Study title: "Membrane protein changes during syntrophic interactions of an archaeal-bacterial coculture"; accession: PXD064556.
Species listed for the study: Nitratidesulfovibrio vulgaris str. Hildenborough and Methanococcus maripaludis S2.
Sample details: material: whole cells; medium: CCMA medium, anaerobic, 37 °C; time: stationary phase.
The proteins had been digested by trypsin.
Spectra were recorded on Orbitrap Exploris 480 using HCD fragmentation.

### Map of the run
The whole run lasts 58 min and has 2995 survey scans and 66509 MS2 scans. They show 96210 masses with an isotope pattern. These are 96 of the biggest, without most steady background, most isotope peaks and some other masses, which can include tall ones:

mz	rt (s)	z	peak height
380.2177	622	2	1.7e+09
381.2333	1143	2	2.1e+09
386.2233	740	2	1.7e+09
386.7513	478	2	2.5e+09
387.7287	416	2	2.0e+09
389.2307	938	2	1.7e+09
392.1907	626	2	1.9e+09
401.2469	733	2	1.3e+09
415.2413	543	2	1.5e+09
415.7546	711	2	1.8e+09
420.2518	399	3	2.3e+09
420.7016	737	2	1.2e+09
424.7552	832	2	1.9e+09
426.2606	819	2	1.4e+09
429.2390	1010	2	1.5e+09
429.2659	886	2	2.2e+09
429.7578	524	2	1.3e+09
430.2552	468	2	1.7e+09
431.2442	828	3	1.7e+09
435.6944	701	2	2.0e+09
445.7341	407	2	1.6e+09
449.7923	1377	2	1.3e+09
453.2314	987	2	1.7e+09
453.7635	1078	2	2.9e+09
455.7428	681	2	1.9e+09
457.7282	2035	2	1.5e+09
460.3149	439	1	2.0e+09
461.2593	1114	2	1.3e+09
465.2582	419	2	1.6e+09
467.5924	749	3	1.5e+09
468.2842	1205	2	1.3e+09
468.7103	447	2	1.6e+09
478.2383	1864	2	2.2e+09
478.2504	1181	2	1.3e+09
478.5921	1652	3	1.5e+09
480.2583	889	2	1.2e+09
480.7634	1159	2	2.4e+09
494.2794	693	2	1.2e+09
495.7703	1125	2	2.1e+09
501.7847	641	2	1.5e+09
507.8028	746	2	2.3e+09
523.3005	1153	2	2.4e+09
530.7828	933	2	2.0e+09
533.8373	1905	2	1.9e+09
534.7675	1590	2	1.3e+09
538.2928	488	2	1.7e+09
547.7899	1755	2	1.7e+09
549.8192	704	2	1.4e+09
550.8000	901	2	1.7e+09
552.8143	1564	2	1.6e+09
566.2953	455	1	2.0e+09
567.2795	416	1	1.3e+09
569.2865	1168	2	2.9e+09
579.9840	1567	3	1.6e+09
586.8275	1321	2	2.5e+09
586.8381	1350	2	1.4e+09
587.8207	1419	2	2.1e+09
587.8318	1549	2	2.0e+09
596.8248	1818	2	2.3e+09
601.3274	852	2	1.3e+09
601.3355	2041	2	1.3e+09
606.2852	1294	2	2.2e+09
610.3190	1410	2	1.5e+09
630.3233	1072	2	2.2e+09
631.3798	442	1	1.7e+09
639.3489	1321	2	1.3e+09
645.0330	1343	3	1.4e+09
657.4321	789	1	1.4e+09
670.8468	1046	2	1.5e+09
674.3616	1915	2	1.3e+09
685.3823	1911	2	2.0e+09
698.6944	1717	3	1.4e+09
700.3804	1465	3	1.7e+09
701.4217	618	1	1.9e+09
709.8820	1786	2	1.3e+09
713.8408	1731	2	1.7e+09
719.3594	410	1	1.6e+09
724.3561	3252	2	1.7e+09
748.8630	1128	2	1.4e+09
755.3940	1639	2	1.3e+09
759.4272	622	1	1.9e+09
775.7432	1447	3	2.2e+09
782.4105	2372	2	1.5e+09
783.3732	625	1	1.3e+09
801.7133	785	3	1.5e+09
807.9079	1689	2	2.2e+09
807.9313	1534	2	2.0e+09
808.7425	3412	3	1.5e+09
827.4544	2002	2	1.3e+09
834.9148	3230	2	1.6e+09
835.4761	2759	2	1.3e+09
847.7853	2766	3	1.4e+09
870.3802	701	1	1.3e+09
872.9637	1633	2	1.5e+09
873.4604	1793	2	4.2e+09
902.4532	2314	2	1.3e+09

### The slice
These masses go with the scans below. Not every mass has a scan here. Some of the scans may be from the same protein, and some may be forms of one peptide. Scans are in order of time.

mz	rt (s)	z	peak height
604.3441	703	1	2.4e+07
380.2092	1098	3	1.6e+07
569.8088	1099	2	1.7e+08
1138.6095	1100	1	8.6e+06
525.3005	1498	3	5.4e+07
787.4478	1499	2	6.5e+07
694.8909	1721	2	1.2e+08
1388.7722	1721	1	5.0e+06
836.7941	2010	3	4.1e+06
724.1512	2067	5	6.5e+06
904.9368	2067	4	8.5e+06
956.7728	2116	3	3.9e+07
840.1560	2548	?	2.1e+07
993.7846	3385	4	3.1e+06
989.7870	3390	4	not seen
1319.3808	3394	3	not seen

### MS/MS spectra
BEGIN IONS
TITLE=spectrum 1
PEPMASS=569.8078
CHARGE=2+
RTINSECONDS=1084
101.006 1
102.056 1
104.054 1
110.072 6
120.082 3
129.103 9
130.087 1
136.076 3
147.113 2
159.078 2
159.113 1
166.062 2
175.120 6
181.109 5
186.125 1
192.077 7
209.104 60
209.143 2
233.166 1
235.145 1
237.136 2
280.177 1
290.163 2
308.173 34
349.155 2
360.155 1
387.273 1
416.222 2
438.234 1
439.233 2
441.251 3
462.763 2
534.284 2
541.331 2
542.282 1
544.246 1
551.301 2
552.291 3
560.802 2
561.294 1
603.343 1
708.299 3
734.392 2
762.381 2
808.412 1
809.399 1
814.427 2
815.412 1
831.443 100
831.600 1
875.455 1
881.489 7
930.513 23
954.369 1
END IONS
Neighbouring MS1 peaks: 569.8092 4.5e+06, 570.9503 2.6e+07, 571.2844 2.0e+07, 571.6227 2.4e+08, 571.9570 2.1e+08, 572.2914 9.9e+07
Shortlist:
1. AHVPMSEVLR (99%)
Fragment annotation: 102.056 is immonium E | 104.054 is immonium M | 110.072 is immonium H | 175.120 is y1 | 181.109 is a2 | 209.104 is b2 | 237.136 is HV internal | 280.177 is a3 | 290.163 is b3-18 | 308.173 is b3 | 387.273 is y3 | 416.222 is y7(2+) | 534.284 is y9(2+) | 544.246 is PMSEV internal | 560.802 is p-18(2+) | 561.294 is p-17(2+) | 603.343 is y5 | 734.392 is y6 | 831.443 is y7 | 930.513 is y8

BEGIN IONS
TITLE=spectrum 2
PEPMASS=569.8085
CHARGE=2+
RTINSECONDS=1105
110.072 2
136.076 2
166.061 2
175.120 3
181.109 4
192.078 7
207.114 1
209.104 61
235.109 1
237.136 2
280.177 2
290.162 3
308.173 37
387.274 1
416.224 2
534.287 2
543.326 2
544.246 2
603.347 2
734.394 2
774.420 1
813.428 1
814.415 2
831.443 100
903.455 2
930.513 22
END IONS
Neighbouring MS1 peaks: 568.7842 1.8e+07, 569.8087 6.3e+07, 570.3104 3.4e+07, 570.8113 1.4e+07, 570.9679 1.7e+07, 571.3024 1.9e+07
The same precursor as scan 1 and at about the same time. Recurring here: scan 1's y1, y3, y5, y6, y7, y7(2+), y8 and y9(2+).
Shortlist:
1. AHVPMSEVLR (99%)
Fragment annotation: 110.072 is immonium H | 175.120 is y1 | 181.109 is a2 | 209.104 is b2 | 237.136 is HV internal | 280.177 is a3 | 290.162 is b3-18 | 308.173 is b3 | 387.274 is y3 | 416.224 is y7(2+) | 534.287 is y9(2+) | 544.246 is PMSEV internal | 603.347 is y5 | 734.394 is y6 | 813.428 is y7-18 | 814.415 is y7-17 | 831.443 is y7 | 930.513 is y8

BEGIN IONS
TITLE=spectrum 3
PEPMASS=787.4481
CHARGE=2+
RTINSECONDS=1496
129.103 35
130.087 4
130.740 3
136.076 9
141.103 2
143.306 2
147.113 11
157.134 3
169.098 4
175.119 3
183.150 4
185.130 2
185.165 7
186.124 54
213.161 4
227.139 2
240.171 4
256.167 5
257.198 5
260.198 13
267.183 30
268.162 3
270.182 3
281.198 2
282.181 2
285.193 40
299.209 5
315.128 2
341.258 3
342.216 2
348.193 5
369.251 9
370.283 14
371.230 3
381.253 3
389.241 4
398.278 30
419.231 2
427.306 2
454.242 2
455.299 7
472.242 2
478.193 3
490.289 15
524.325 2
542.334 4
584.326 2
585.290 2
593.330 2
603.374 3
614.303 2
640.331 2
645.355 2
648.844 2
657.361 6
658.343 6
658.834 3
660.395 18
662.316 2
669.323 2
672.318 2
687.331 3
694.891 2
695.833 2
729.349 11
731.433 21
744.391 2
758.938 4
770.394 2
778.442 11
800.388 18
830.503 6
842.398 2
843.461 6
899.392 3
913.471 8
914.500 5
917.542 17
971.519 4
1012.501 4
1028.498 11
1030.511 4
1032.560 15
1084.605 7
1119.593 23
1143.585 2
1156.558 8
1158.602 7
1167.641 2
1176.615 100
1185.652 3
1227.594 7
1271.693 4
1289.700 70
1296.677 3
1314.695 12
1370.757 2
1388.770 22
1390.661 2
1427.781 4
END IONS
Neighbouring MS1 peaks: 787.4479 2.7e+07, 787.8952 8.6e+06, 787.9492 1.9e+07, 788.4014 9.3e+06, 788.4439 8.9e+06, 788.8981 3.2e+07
Shortlist:
1. GKVLGSDSVAGLTEIK (99%)
Fragment annotation: 129.103 is y1-18 | 130.087 is y1-17 | 147.113 is y1 | 169.098 is b2-17 | 185.165 is VL-28 internal | 186.124 is b2 | 213.161 is VL internal | 257.198 is a3 | 260.198 is y2 | 267.183 is b3-18 | 270.182 is VLG internal | 285.193 is b3 | 341.258 is KVL internal | 370.283 is a4 | 371.230 is y3-18 | 381.253 is b4-17 | 389.241 is y3 | 398.278 is b4 | 427.306 is a5 | 455.299 is b5 | 490.289 is y4 | 524.325 is b6-18 | 542.334 is b6 | 584.326 is b13-18(2+) | 593.330 is b13(2+) | 603.374 is y5 | 640.331 is b7-17 | 645.355 is y13(2+) | 648.844 is b14-18(2+) | 657.361 is b7 | 660.395 is y6 | 694.891 is y14(2+) | 731.433 is y7 | 744.391 is b8 | 758.938 is y15(2+) | 778.442 is p-18(2+) | 830.503 is y8 | 843.461 is b9 | 914.500 is b10 | 917.542 is y9 | 971.519 is b11 | 1032.560 is y10 | 1084.605 is b12 | 1119.593 is y11 | 1158.602 is y12-18 | 1167.641 is b13-18 | 1176.615 is y12 | 1185.652 is b13 | 1271.693 is y13-18 | 1289.700 is y13 | 1296.677 is b14-18 | 1314.695 is b14 | 1370.757 is y14-18 | 1388.770 is y14 | 1427.781 is b15
Looks chimeric with: ALYAQDIAGSMAHAR, charge 2, m/z 787.90; its peaks: 175.119 is y1 | 185.130 is b2 | 348.193 is b3 | 419.231 is b4 | 662.316 is b6 | 729.349 is y7 | 800.388 is y8 | 913.471 is y9 | 1028.498 is y10 | 1156.558 is y11 | 1227.594 is y12 | 1390.661 is y13

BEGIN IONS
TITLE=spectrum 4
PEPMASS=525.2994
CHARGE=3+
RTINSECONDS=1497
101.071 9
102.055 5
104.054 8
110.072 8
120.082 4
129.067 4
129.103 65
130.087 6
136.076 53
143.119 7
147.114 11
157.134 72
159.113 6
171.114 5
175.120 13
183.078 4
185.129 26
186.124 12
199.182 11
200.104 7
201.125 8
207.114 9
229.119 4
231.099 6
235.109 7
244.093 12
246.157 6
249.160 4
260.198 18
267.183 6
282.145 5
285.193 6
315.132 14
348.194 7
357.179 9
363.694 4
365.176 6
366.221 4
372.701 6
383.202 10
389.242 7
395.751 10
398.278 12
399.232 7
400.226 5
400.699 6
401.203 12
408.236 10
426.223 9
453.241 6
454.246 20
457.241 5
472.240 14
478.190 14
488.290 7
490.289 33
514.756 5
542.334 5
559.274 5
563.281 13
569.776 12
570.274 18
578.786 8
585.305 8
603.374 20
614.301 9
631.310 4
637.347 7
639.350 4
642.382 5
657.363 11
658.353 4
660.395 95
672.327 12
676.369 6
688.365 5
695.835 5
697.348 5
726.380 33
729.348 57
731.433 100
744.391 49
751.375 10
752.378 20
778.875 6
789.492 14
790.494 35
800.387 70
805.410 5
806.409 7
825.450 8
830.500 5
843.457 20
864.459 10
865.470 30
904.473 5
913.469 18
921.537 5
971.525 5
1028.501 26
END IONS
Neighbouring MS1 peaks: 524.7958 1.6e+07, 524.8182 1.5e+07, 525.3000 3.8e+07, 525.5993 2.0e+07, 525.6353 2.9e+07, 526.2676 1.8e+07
Same neutral mass as scan 3, in a different charge state and at about the same time. Recurring here: that scan's y1, y2, y3, y4, y5, y6, y7 and y8.
Shortlist:
1. GKVLGSDSVAGLTEIK (99%)
Fragment annotation: 102.055 is immonium E | 129.103 is y1-18 | 130.087 is y1-17 | 147.114 is y1 | 186.124 is b2 | 260.198 is y2 | 267.183 is b3-18 | 285.193 is b3 | 363.694 is b8-18(2+) | 366.221 is y7(2+) | 372.701 is b8(2+) | 389.242 is y3 | 398.278 is b4 | 401.203 is GLTE internal | 490.289 is y4 | 542.334 is b6 | 603.374 is y5 | 639.350 is b7-18 | 642.382 is y6-18 | 657.363 is b7 | 660.395 is y6 | 726.380 is b8-18 | 731.433 is y7 | 744.391 is b8 | 825.450 is b9-18 | 830.500 is y8 | 843.457 is b9 | 971.525 is b11
Looks chimeric with: ALYAQDIAGSMAHAR, charge 3, m/z 525.60; its peaks: 175.120 is y1 | 185.129 is b2 | 246.157 is y2 | 348.194 is b3 | 672.327 is y6 | 729.348 is y7 | 800.387 is y8 | 913.469 is y9 | 1028.501 is y10

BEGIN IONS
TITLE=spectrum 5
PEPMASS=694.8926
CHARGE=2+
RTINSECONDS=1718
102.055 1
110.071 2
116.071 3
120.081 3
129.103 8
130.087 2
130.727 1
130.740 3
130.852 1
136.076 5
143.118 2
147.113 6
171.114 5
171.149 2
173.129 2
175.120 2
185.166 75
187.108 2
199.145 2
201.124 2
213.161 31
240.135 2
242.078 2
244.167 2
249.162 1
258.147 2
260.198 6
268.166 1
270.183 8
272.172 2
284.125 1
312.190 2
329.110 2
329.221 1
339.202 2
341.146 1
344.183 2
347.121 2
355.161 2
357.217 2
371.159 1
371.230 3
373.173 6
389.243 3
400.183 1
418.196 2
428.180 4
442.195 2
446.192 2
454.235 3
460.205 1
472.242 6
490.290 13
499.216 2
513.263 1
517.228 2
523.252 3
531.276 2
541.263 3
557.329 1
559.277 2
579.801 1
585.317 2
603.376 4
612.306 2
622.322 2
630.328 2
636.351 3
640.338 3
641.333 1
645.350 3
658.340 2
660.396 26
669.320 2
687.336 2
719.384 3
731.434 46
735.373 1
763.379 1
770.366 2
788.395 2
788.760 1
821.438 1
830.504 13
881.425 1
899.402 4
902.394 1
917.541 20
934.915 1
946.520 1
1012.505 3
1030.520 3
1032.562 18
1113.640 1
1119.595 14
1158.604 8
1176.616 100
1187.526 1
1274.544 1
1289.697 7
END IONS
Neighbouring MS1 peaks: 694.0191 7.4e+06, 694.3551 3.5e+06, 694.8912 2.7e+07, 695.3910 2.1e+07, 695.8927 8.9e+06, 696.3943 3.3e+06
Against scan 4, the neutral mass is about 185.11 Da lighter. Shared peaks include scan 4's y1, y2, y3, y4, y5, y6, y7 and y8. Shifted by that mass: scan 4's b8 to 559.277 (b6 here), b9 to 658.340 (b7 here).
Shortlist:
1. VLGSDSVAGLTEIK (99%)
Fragment annotation: 102.055 is immonium E | 129.103 is y1-18 | 130.087 is y1-17 | 143.118 is LG-28 internal | 147.113 is y1 | 171.114 is LG internal | 185.166 is a2 | 187.108 is SV internal | 213.161 is b2 | 240.135 is LGS-18 internal | 258.147 is LGS internal | 260.198 is y2 | 270.183 is b3 | 329.221 is a4 | 339.202 is b4-18 | 344.183 is LTE internal | 347.121 is GSDS internal | 357.217 is b4 | 371.230 is y3-18 | 373.173 is LGSD internal | 389.243 is y3 | 454.235 is b5-18 | 472.242 is b5 | 490.290 is y4 | 531.276 is a6 | 541.263 is b6-18 | 559.277 is b6 | 579.801 is y12-18(2+) | 603.376 is y5 | 636.351 is y13-18(2+) | 640.338 is b7-18 | 645.350 is y13(2+) | 658.340 is b7 | 660.396 is y6 | 731.434 is y7 | 830.504 is y8 | 917.541 is y9 | 1032.562 is y10 | 1119.595 is y11 | 1158.604 is y12-18 | 1176.616 is y12 | 1289.697 is y13

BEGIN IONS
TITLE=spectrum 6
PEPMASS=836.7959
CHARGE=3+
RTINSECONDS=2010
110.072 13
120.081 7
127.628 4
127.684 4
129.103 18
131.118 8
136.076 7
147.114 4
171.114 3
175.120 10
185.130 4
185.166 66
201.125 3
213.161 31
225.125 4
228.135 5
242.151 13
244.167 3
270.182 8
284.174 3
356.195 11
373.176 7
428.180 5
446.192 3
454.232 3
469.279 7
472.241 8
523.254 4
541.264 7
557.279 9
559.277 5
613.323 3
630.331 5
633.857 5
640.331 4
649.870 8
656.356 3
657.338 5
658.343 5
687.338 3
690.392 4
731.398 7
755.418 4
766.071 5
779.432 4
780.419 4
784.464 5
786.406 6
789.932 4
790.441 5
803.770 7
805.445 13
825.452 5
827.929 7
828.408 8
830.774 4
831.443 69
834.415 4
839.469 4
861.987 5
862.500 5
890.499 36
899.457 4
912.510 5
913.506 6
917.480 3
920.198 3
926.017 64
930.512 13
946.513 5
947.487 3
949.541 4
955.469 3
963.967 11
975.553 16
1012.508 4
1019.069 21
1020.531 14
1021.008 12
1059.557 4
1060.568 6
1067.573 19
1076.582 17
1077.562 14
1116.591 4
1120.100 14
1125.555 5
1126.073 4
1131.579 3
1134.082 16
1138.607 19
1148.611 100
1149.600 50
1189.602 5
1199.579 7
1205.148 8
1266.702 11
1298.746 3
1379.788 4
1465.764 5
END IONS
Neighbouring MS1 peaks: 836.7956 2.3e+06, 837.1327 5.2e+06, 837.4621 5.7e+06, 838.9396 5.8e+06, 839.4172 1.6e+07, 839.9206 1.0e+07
Against scan 5, the neutral mass is about 1119.60 Da heavier. The peaks in common include scan 5's b2, b3, b5, b6 and b7. Shifted by that mass, divided by the ion's charge: that scan's y1 to 1266.702 (y11 here), y2 to 1379.788 (y12 here), y13(2+) to 1205.148 (y23(2+) here).
Shortlist:
1. VLGSDSVAGLTEIKAHVPMSEVLR (99%)
Fragment annotation: 110.072 is immonium H | 171.114 is LG internal | 175.120 is y1 | 185.166 is a2 | 213.161 is b2 | 228.135 is VAG internal | 242.151 is AGL internal | 270.182 is b3 | 373.176 is LGSD internal | 454.232 is b5-18 | 472.241 is b5 | 541.264 is b6-18 | 559.277 is b6 | 633.857 is y11(2+) | 640.331 is b7-18 | 658.343 is b7 | 690.392 is y12(2+) | 766.071 is y22(3+) | 786.406 is b9 | 789.932 is b16(2+) | 803.770 is y23(3+) | 805.445 is y14(2+) | 831.443 is y7 | 839.469 is b17(2+) | 861.987 is y15(2+) | 890.499 is y16(2+) | 912.510 is y8-18 | 926.017 is y17(2+) | 930.512 is y8 | 975.553 is y18(2+) | 1019.069 is y19(2+) | 1067.573 is y9 | 1076.582 is y20(2+) | 1120.100 is y21(2+) | 1138.607 is y10 | 1148.611 is y22(2+) | 1205.148 is y23(2+) | 1266.702 is y11 | 1379.788 is y12

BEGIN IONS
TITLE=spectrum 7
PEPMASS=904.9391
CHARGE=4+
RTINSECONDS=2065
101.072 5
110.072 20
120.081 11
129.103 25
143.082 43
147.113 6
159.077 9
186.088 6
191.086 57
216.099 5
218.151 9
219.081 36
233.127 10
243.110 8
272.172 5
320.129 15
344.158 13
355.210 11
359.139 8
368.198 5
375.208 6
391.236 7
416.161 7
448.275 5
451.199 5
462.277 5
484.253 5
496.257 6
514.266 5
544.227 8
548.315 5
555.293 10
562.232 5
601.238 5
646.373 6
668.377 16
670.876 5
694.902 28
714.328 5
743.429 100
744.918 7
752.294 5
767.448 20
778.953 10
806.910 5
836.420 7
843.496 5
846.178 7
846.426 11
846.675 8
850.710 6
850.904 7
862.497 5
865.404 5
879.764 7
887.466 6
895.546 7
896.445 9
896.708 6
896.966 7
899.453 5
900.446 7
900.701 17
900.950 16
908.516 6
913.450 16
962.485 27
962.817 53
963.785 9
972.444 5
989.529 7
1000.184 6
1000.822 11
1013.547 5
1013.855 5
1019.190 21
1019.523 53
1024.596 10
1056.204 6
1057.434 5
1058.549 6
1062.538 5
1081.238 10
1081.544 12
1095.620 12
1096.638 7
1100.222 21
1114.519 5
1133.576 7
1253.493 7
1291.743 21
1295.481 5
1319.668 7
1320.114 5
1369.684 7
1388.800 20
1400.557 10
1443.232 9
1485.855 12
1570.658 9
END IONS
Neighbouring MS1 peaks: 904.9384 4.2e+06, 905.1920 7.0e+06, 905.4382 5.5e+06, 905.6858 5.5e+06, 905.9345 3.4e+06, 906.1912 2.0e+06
Shortlist:
1. SMTGGQGLFTMEFDHYEEAPPPVAEKVIAEHAK (99%)
Fragment annotation: 101.072 is immonium Q | 110.072 is immonium H | 120.081 is immonium F | 129.103 is y1-18 | 147.113 is y1 | 159.077 is TG internal | 186.088 is GQ internal | 191.086 is a2 | 216.099 is TGG internal | 218.151 is y2 | 219.081 is b2 | 243.110 is GGQ internal | 320.129 is b3 | 344.158 is TGGQ internal | 355.210 is y3 | 359.139 is b4-18 | 391.236 is PPPV internal | 416.161 is b5-18 | 448.275 is y8(2+) | 462.277 is PPPVA internal | 484.253 is y4 | 544.227 is b6-18 | 548.315 is y10(2+) | 555.293 is y5 | 562.232 is b6 | 601.238 is b7-18 | 646.373 is y12(2+) | 668.377 is y6 | 694.902 is y13(2+) | 714.328 is b8-18 | 743.429 is y14(2+) | 767.448 is y7 | 778.953 is y15(2+) | 879.764 is y23(3+) | 895.546 is y8 | 900.446 is p-18(4+) | 900.701 is p-18(4+)+i | 900.950 is p-18(4+)+2i | 913.450 is y24(3+) | 962.485 is y25(3+) | 962.817 is y25(3+)+i | 989.529 is y18(2+) | 1024.596 is y9 | 1057.434 is b19-18(2+) | 1095.620 is y10 | 1291.743 is y12 | 1369.684 is y24(2+) | 1388.800 is y13 | 1485.855 is y14

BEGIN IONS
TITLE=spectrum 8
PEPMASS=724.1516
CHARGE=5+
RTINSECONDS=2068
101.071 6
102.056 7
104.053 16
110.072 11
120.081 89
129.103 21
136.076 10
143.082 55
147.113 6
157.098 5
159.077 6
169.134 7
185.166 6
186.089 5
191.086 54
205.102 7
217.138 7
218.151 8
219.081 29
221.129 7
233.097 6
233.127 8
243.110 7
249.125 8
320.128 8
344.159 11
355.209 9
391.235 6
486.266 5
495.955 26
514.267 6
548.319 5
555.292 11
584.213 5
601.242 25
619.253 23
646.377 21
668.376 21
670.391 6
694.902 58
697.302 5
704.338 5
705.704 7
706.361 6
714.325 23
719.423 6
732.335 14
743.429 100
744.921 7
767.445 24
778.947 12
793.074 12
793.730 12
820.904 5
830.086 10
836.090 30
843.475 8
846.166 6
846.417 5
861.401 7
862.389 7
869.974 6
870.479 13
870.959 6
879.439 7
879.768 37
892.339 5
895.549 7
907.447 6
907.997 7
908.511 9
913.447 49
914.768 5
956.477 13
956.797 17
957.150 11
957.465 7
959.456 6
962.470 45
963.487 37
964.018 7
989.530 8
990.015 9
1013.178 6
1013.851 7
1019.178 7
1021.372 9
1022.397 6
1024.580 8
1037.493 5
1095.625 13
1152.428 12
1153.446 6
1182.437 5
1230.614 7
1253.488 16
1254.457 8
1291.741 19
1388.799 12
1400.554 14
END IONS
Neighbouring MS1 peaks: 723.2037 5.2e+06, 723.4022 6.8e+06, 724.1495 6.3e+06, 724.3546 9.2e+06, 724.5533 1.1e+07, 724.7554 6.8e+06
The same neutral mass as scan 7, in a different charge state and at about the same time. Recurring here: that scan's y13, y13(2+), y14(2+), y15(2+), y18(2+), y23(3+), y24(3+) and y25(3+).
Shortlist:
1. SMTGGQGLFTMEFDHYEEAPPPVAEKVIAEHAK (99%)
Fragment annotation: 101.071 is immonium Q | 102.056 is immonium E | 104.053 is immonium M | 110.072 is immonium H | 120.081 is immonium F | 129.103 is y1-18 | 136.076 is immonium Y | 147.113 is y1 | 159.077 is TG internal | 186.089 is GQ internal | 191.086 is a2 | 205.102 is MT-28 internal | 218.151 is y2 | 219.081 is b2 | 221.129 is FT-28 internal | 233.097 is MT internal | 243.110 is GGQ internal | 249.125 is FT internal | 320.128 is b3 | 344.159 is TGGQ internal | 355.209 is y3 | 391.235 is PPPV internal | 495.955 is y14(3+) | 548.319 is y10(2+) | 555.292 is y5 | 601.242 is b7-18 | 619.253 is b7 | 646.377 is y12(2+) | 668.376 is y6 | 694.902 is y13(2+) | 705.704 is y19(3+) | 714.325 is b8-18 | 732.335 is b8 | 743.429 is y14(2+) | 767.445 is y7 | 778.947 is y15(2+) | 793.074 is y21(3+) | 836.090 is y22(3+) | 843.475 is y16(2+) | 861.401 is b9-18 | 862.389 is b9-17 | 879.768 is y23(3+) | 895.549 is y8 | 907.997 is y17(2+) | 913.447 is y24(3+) | 962.470 is y25(3+) | 989.530 is y18(2+) | 1019.178 is y27(3+) | 1024.580 is y9 | 1095.625 is y10 | 1291.741 is y12 | 1388.799 is y13

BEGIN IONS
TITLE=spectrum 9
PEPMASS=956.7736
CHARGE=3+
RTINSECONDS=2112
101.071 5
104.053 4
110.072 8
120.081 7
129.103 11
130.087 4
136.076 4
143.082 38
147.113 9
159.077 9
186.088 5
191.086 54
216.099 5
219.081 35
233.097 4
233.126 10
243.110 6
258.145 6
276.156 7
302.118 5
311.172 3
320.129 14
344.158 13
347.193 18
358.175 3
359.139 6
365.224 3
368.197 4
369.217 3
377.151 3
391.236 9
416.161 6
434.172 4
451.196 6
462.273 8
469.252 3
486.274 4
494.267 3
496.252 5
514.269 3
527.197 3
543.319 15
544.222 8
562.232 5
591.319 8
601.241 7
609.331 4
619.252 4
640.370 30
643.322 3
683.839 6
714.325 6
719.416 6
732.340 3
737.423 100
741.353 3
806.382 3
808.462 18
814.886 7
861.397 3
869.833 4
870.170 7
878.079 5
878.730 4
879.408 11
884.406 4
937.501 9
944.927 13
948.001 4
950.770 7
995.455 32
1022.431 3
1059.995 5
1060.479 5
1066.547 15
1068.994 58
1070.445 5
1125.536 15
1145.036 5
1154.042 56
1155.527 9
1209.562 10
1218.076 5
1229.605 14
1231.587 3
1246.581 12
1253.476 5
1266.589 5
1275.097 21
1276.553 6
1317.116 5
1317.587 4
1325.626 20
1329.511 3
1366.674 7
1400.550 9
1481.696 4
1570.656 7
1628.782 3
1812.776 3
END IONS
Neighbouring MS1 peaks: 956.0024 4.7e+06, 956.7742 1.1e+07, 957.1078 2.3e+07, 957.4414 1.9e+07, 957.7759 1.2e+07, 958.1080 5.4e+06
Against scan 8, the neutral mass is about 748.42 Da lighter. Recurring here: that scan's b2, b3, b7, b8 and y1. Shifted by that mass, divided by the ion's charge: that scan's y9 to 276.156 (y2 here), y10 to 347.193 (y3 here), y12 to 543.319 (y5 here), y13 to 640.370 (y6 here), y14(2+) to 369.217 (y7(2+) here).
Shortlist:
1. SMTGGQGLFTMEFDHYEEAPPPVAEK (99%)
Fragment annotation: 101.071 is immonium Q | 104.053 is immonium M | 110.072 is immonium H | 120.081 is immonium F | 129.103 is y1-18 | 130.087 is y1-17 | 136.076 is immonium Y | 147.113 is y1 | 159.077 is TG internal | 186.088 is GQ internal | 191.086 is a2 | 216.099 is TGG internal | 219.081 is b2 | 233.097 is MT internal | 243.110 is GGQ internal | 258.145 is y2-18 | 276.156 is y2 | 302.118 is b3-18 | 320.129 is b3 | 344.158 is TGGQ internal | 347.193 is y3 | 359.139 is b4-18 | 365.224 is PPVA internal | 369.217 is y7(2+) | 377.151 is b4 | 391.236 is PPPV internal | 416.161 is b5-18 | 434.172 is b5 | 462.273 is PPPVA internal | 469.252 is y9(2+) | 494.267 is PPVAE internal | 543.319 is y5 | 544.222 is b6-18 | 562.232 is b6 | 591.319 is PPPVAE internal | 601.241 is b7-18 | 619.252 is b7 | 640.370 is y6 | 683.839 is y12(2+) | 714.325 is b8-18 | 719.416 is y7-18 | 732.340 is b8 | 737.423 is y7 | 741.353 is y13(2+) | 806.382 is y14-17(2+) | 808.462 is y8 | 814.886 is y14(2+) | 861.397 is b9-18 | 879.408 is b9 | 937.501 is y9 | 944.927 is y16(2+) | 950.770 is p-18(3+) | 995.455 is y17(2+) | 1059.995 is y18-18(2+) | 1060.479 is y18-17(2+) | 1066.547 is y10 | 1068.994 is y18(2+) | 1125.536 is y19(2+) | 1145.036 is y20-18(2+) | 1154.042 is y20(2+) | 1209.562 is y21-17(2+) | 1218.076 is y21(2+) | 1229.605 is y11 | 1246.581 is y22(2+) | 1266.589 is y23-17(2+) | 1275.097 is y23(2+) | 1317.116 is y24-17(2+) | 1325.626 is y24(2+) | 1366.674 is y12 | 1481.696 is y13 | 1628.782 is y14

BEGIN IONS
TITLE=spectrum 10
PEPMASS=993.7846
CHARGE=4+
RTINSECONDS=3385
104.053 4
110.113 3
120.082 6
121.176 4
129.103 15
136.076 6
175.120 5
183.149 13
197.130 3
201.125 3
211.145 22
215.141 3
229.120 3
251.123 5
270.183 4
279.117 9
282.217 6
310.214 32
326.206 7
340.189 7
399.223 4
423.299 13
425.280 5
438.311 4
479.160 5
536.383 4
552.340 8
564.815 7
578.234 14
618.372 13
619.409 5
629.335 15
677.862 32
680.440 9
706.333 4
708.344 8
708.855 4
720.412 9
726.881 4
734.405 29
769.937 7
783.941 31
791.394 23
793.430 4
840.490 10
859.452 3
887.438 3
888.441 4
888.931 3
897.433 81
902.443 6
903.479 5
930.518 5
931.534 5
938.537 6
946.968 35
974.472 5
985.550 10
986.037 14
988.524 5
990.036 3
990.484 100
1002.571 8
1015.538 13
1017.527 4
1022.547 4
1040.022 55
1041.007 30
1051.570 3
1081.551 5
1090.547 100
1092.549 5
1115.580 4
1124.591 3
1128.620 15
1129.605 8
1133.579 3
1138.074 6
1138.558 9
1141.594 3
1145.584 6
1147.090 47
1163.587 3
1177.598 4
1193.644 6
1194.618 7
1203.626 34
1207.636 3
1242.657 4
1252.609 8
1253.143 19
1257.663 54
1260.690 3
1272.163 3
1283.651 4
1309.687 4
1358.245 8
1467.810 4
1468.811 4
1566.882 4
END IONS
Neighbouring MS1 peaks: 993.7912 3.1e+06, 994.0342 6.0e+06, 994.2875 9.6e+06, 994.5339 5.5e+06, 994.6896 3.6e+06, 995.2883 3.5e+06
Shortlist:
1. AMEM(ox)VKPVLLEPLVLLTVSVPDEFMGDVIGDLSSRR (65%)
2. AM(ox)EMVKPVLLEPLVLLTVSVPDEFMGDVIGDLSSRR (35%)
The fragments leave the site open.
Fragment annotation (first sequence): 104.053 is immonium M | 120.082 is immonium F | 175.120 is y1 | 183.149 is PL-28 internal | 197.130 is PV internal | 201.125 is TV internal | 211.145 is PL internal | 215.141 is LT internal | 229.120 is DL internal | 251.123 is FM-28 internal | 270.183 is VIG internal | 279.117 is FM internal | 310.214 is PVL internal | 340.189 is LEP internal | 399.223 is IGDL internal | 423.299 is PVLL internal | 438.311 is KPVL internal | 479.160 is b4 | 536.383 is PLVLL internal | 552.340 is PVLLE internal | 564.815 is b10(2+) | 578.234 is b5 | 618.372 is y5 | 629.335 is b11(2+) | 677.862 is b12(2+) | 706.333 is b6 | 726.881 is y13(2+) | 734.405 is b13(2+) | 783.941 is b14(2+) | 791.394 is y14(2+) | 840.490 is b15(2+) | 888.441 is y16-18(2+) | 888.931 is y16-17(2+) | 897.433 is y16(2+) | 902.443 is b8 | 938.537 is b17-18(2+) | 946.968 is y17(2+) | 985.550 is y9-17 | 990.484 is y18(2+) | 1002.571 is y9 | 1015.538 is b9 | 1040.022 is y19(2+) | 1081.551 is y20-18(2+) | 1090.547 is y20(2+) | 1128.620 is b10 | 1138.074 is y21-18(2+) | 1138.558 is y21-17(2+) | 1147.090 is y21(2+) | 1194.618 is y22-18(2+) | 1203.626 is y22(2+) | 1257.663 is b11 | 1260.690 is b23(2+) | 1309.687 is y24(2+) | 1358.245 is y25(2+) | 1467.810 is b13 | 1468.811 is b13+i | 1566.882 is b14

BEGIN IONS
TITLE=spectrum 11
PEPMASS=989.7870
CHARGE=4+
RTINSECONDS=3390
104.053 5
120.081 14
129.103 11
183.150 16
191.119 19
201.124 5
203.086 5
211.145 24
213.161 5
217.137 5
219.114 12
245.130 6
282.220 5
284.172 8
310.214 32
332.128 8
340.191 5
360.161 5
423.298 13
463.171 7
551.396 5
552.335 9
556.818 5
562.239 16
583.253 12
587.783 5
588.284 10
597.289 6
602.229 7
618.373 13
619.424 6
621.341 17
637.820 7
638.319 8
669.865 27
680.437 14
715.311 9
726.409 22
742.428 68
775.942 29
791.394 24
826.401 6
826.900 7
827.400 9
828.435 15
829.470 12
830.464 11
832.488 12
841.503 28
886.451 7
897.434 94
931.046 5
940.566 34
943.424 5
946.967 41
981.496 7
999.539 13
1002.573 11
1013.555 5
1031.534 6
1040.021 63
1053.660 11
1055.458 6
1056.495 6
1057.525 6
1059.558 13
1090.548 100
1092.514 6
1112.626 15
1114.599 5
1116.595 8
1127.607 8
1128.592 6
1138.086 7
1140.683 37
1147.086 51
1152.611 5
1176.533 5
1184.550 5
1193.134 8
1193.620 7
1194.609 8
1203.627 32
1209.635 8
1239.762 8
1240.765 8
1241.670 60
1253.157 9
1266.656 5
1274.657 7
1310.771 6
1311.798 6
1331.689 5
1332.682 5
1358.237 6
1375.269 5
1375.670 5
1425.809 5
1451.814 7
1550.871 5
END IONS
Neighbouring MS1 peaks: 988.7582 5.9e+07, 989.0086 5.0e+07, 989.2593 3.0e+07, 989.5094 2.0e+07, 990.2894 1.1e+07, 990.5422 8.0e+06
Shortlist:
1. AMEMVKPVLLEPLVLLTVSVPDEFMGDVIGDLSSRR (99%)
Fragment annotation: 104.053 is immonium M | 120.081 is immonium F | 183.150 is PL-28 internal | 201.124 is TV internal | 203.086 is b2 | 211.145 is PL internal | 213.161 is VL internal | 310.214 is PVL internal | 332.128 is b3 | 340.191 is LEP internal | 360.161 is EMV internal | 423.298 is PVLL internal | 463.171 is b4 | 556.818 is b10(2+) | 562.239 is b5 | 618.373 is y5 | 621.341 is b11(2+) | 669.865 is b12(2+) | 726.409 is b13(2+) | 775.942 is b14(2+) | 791.394 is y14(2+) | 832.488 is b15(2+) | 886.451 is b8 | 897.434 is y16(2+) | 931.046 is b17-17(2+) | 946.967 is y17(2+) | 999.539 is b9 | 1002.573 is y9 | 1040.021 is y19(2+) | 1090.548 is y20(2+) | 1112.626 is b10 | 1138.086 is y21-18(2+) | 1147.086 is y21(2+) | 1194.609 is y22-18(2+) | 1203.627 is y22(2+) | 1241.670 is b11 | 1253.157 is y23(2+) | 1358.237 is y25(2+) | 1451.814 is b13 | 1550.871 is b14

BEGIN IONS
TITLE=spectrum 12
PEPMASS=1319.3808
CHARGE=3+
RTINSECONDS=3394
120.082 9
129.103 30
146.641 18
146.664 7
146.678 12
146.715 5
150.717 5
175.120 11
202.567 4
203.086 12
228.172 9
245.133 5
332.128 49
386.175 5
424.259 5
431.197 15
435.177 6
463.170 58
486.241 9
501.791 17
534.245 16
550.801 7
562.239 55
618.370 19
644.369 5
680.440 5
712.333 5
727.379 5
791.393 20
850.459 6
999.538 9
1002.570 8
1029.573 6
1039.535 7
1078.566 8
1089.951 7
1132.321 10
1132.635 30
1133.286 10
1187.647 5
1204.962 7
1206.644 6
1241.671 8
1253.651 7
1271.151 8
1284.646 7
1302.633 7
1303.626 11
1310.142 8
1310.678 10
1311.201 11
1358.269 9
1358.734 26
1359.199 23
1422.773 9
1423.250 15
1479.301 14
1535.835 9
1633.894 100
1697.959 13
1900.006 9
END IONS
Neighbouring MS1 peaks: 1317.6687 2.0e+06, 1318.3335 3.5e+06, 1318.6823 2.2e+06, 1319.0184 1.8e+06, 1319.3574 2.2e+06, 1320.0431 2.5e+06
The same neutral mass as scan 11, in a different charge state and at about the same time. The peaks in common include that scan's b3, b4, b5, b9, b11, y5, y9 and y14(2+).
Shortlist:
1. AMEMVKPVLLEPLVLLTVSVPDEFMGDVIGDLSSRR (90%)
Fragment annotation: 120.082 is immonium F | 175.120 is y1 | 203.086 is b2 | 228.172 is VK internal | 332.128 is b3 | 435.177 is a4 | 463.170 is b4 | 501.791 is y9(2+) | 534.245 is a5 | 562.239 is b5 | 618.370 is y5 | 791.393 is y14(2+) | 999.538 is b9 | 1002.570 is y9 | 1241.671 is b11 | 1479.301 is y27(2+) | 1535.835 is y28(2+) | 1633.894 is y30(2+) | 1697.959 is y31(2+)

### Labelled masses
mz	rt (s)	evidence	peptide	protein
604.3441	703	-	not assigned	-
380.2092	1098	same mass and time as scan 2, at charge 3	AHVPMSEVLR	Elongation factor G (Q72DP8)
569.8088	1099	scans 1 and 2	AHVPMSEVLR	Elongation factor G (Q72DP8)
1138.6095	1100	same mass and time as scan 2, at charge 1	AHVPMSEVLR	Elongation factor G (Q72DP8)
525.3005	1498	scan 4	GKVLGSDSVAGLTEIK	Elongation factor G (Q72DP8)
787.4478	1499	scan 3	GKVLGSDSVAGLTEIK	Elongation factor G (Q72DP8)
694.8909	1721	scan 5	VLGSDSVAGLTEIK	Elongation factor G (Q72DP8)
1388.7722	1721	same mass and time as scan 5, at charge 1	VLGSDSVAGLTEIK	Elongation factor G (Q72DP8)
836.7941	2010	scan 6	VLGSDSVAGLTEIKAHVPMSEVLR	Elongation factor G (Q72DP8)
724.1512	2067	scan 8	SMTGGQGLFTMEFDHYEEAPPPVAEKVIAEHAK	Elongation factor G (Q72DP8)
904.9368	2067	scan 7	SMTGGQGLFTMEFDHYEEAPPPVAEKVIAEHAK	Elongation factor G (Q72DP8)
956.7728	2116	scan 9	SMTGGQGLFTMEFDHYEEAPPPVAEK	Elongation factor G (Q72DP8)
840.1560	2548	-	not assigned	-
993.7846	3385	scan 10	AMEM(ox)VKPVLLEPLVLLTVSVPDEFMGDVIGDLSSRR (site uncertain)	Elongation factor G (Q72DP8)
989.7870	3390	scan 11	AMEMVKPVLLEPLVLLTVSVPDEFMGDVIGDLSSRR	Elongation factor G (Q72DP8)
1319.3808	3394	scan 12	AMEMVKPVLLEPLVLLTVSVPDEFMGDVIGDLSSRR	Elongation factor G (Q72DP8)

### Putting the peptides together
- Scans 1, 2, 3, 4, 5, 6, 7, 8, 9, 10, 11 and 12: 7 peptides of Elongation factor G (DVU_0881, Q72DP8, Nitratidesulfovibrio vulgaris). These scans cover residues 583-644 and 651-683 of its 688 residues.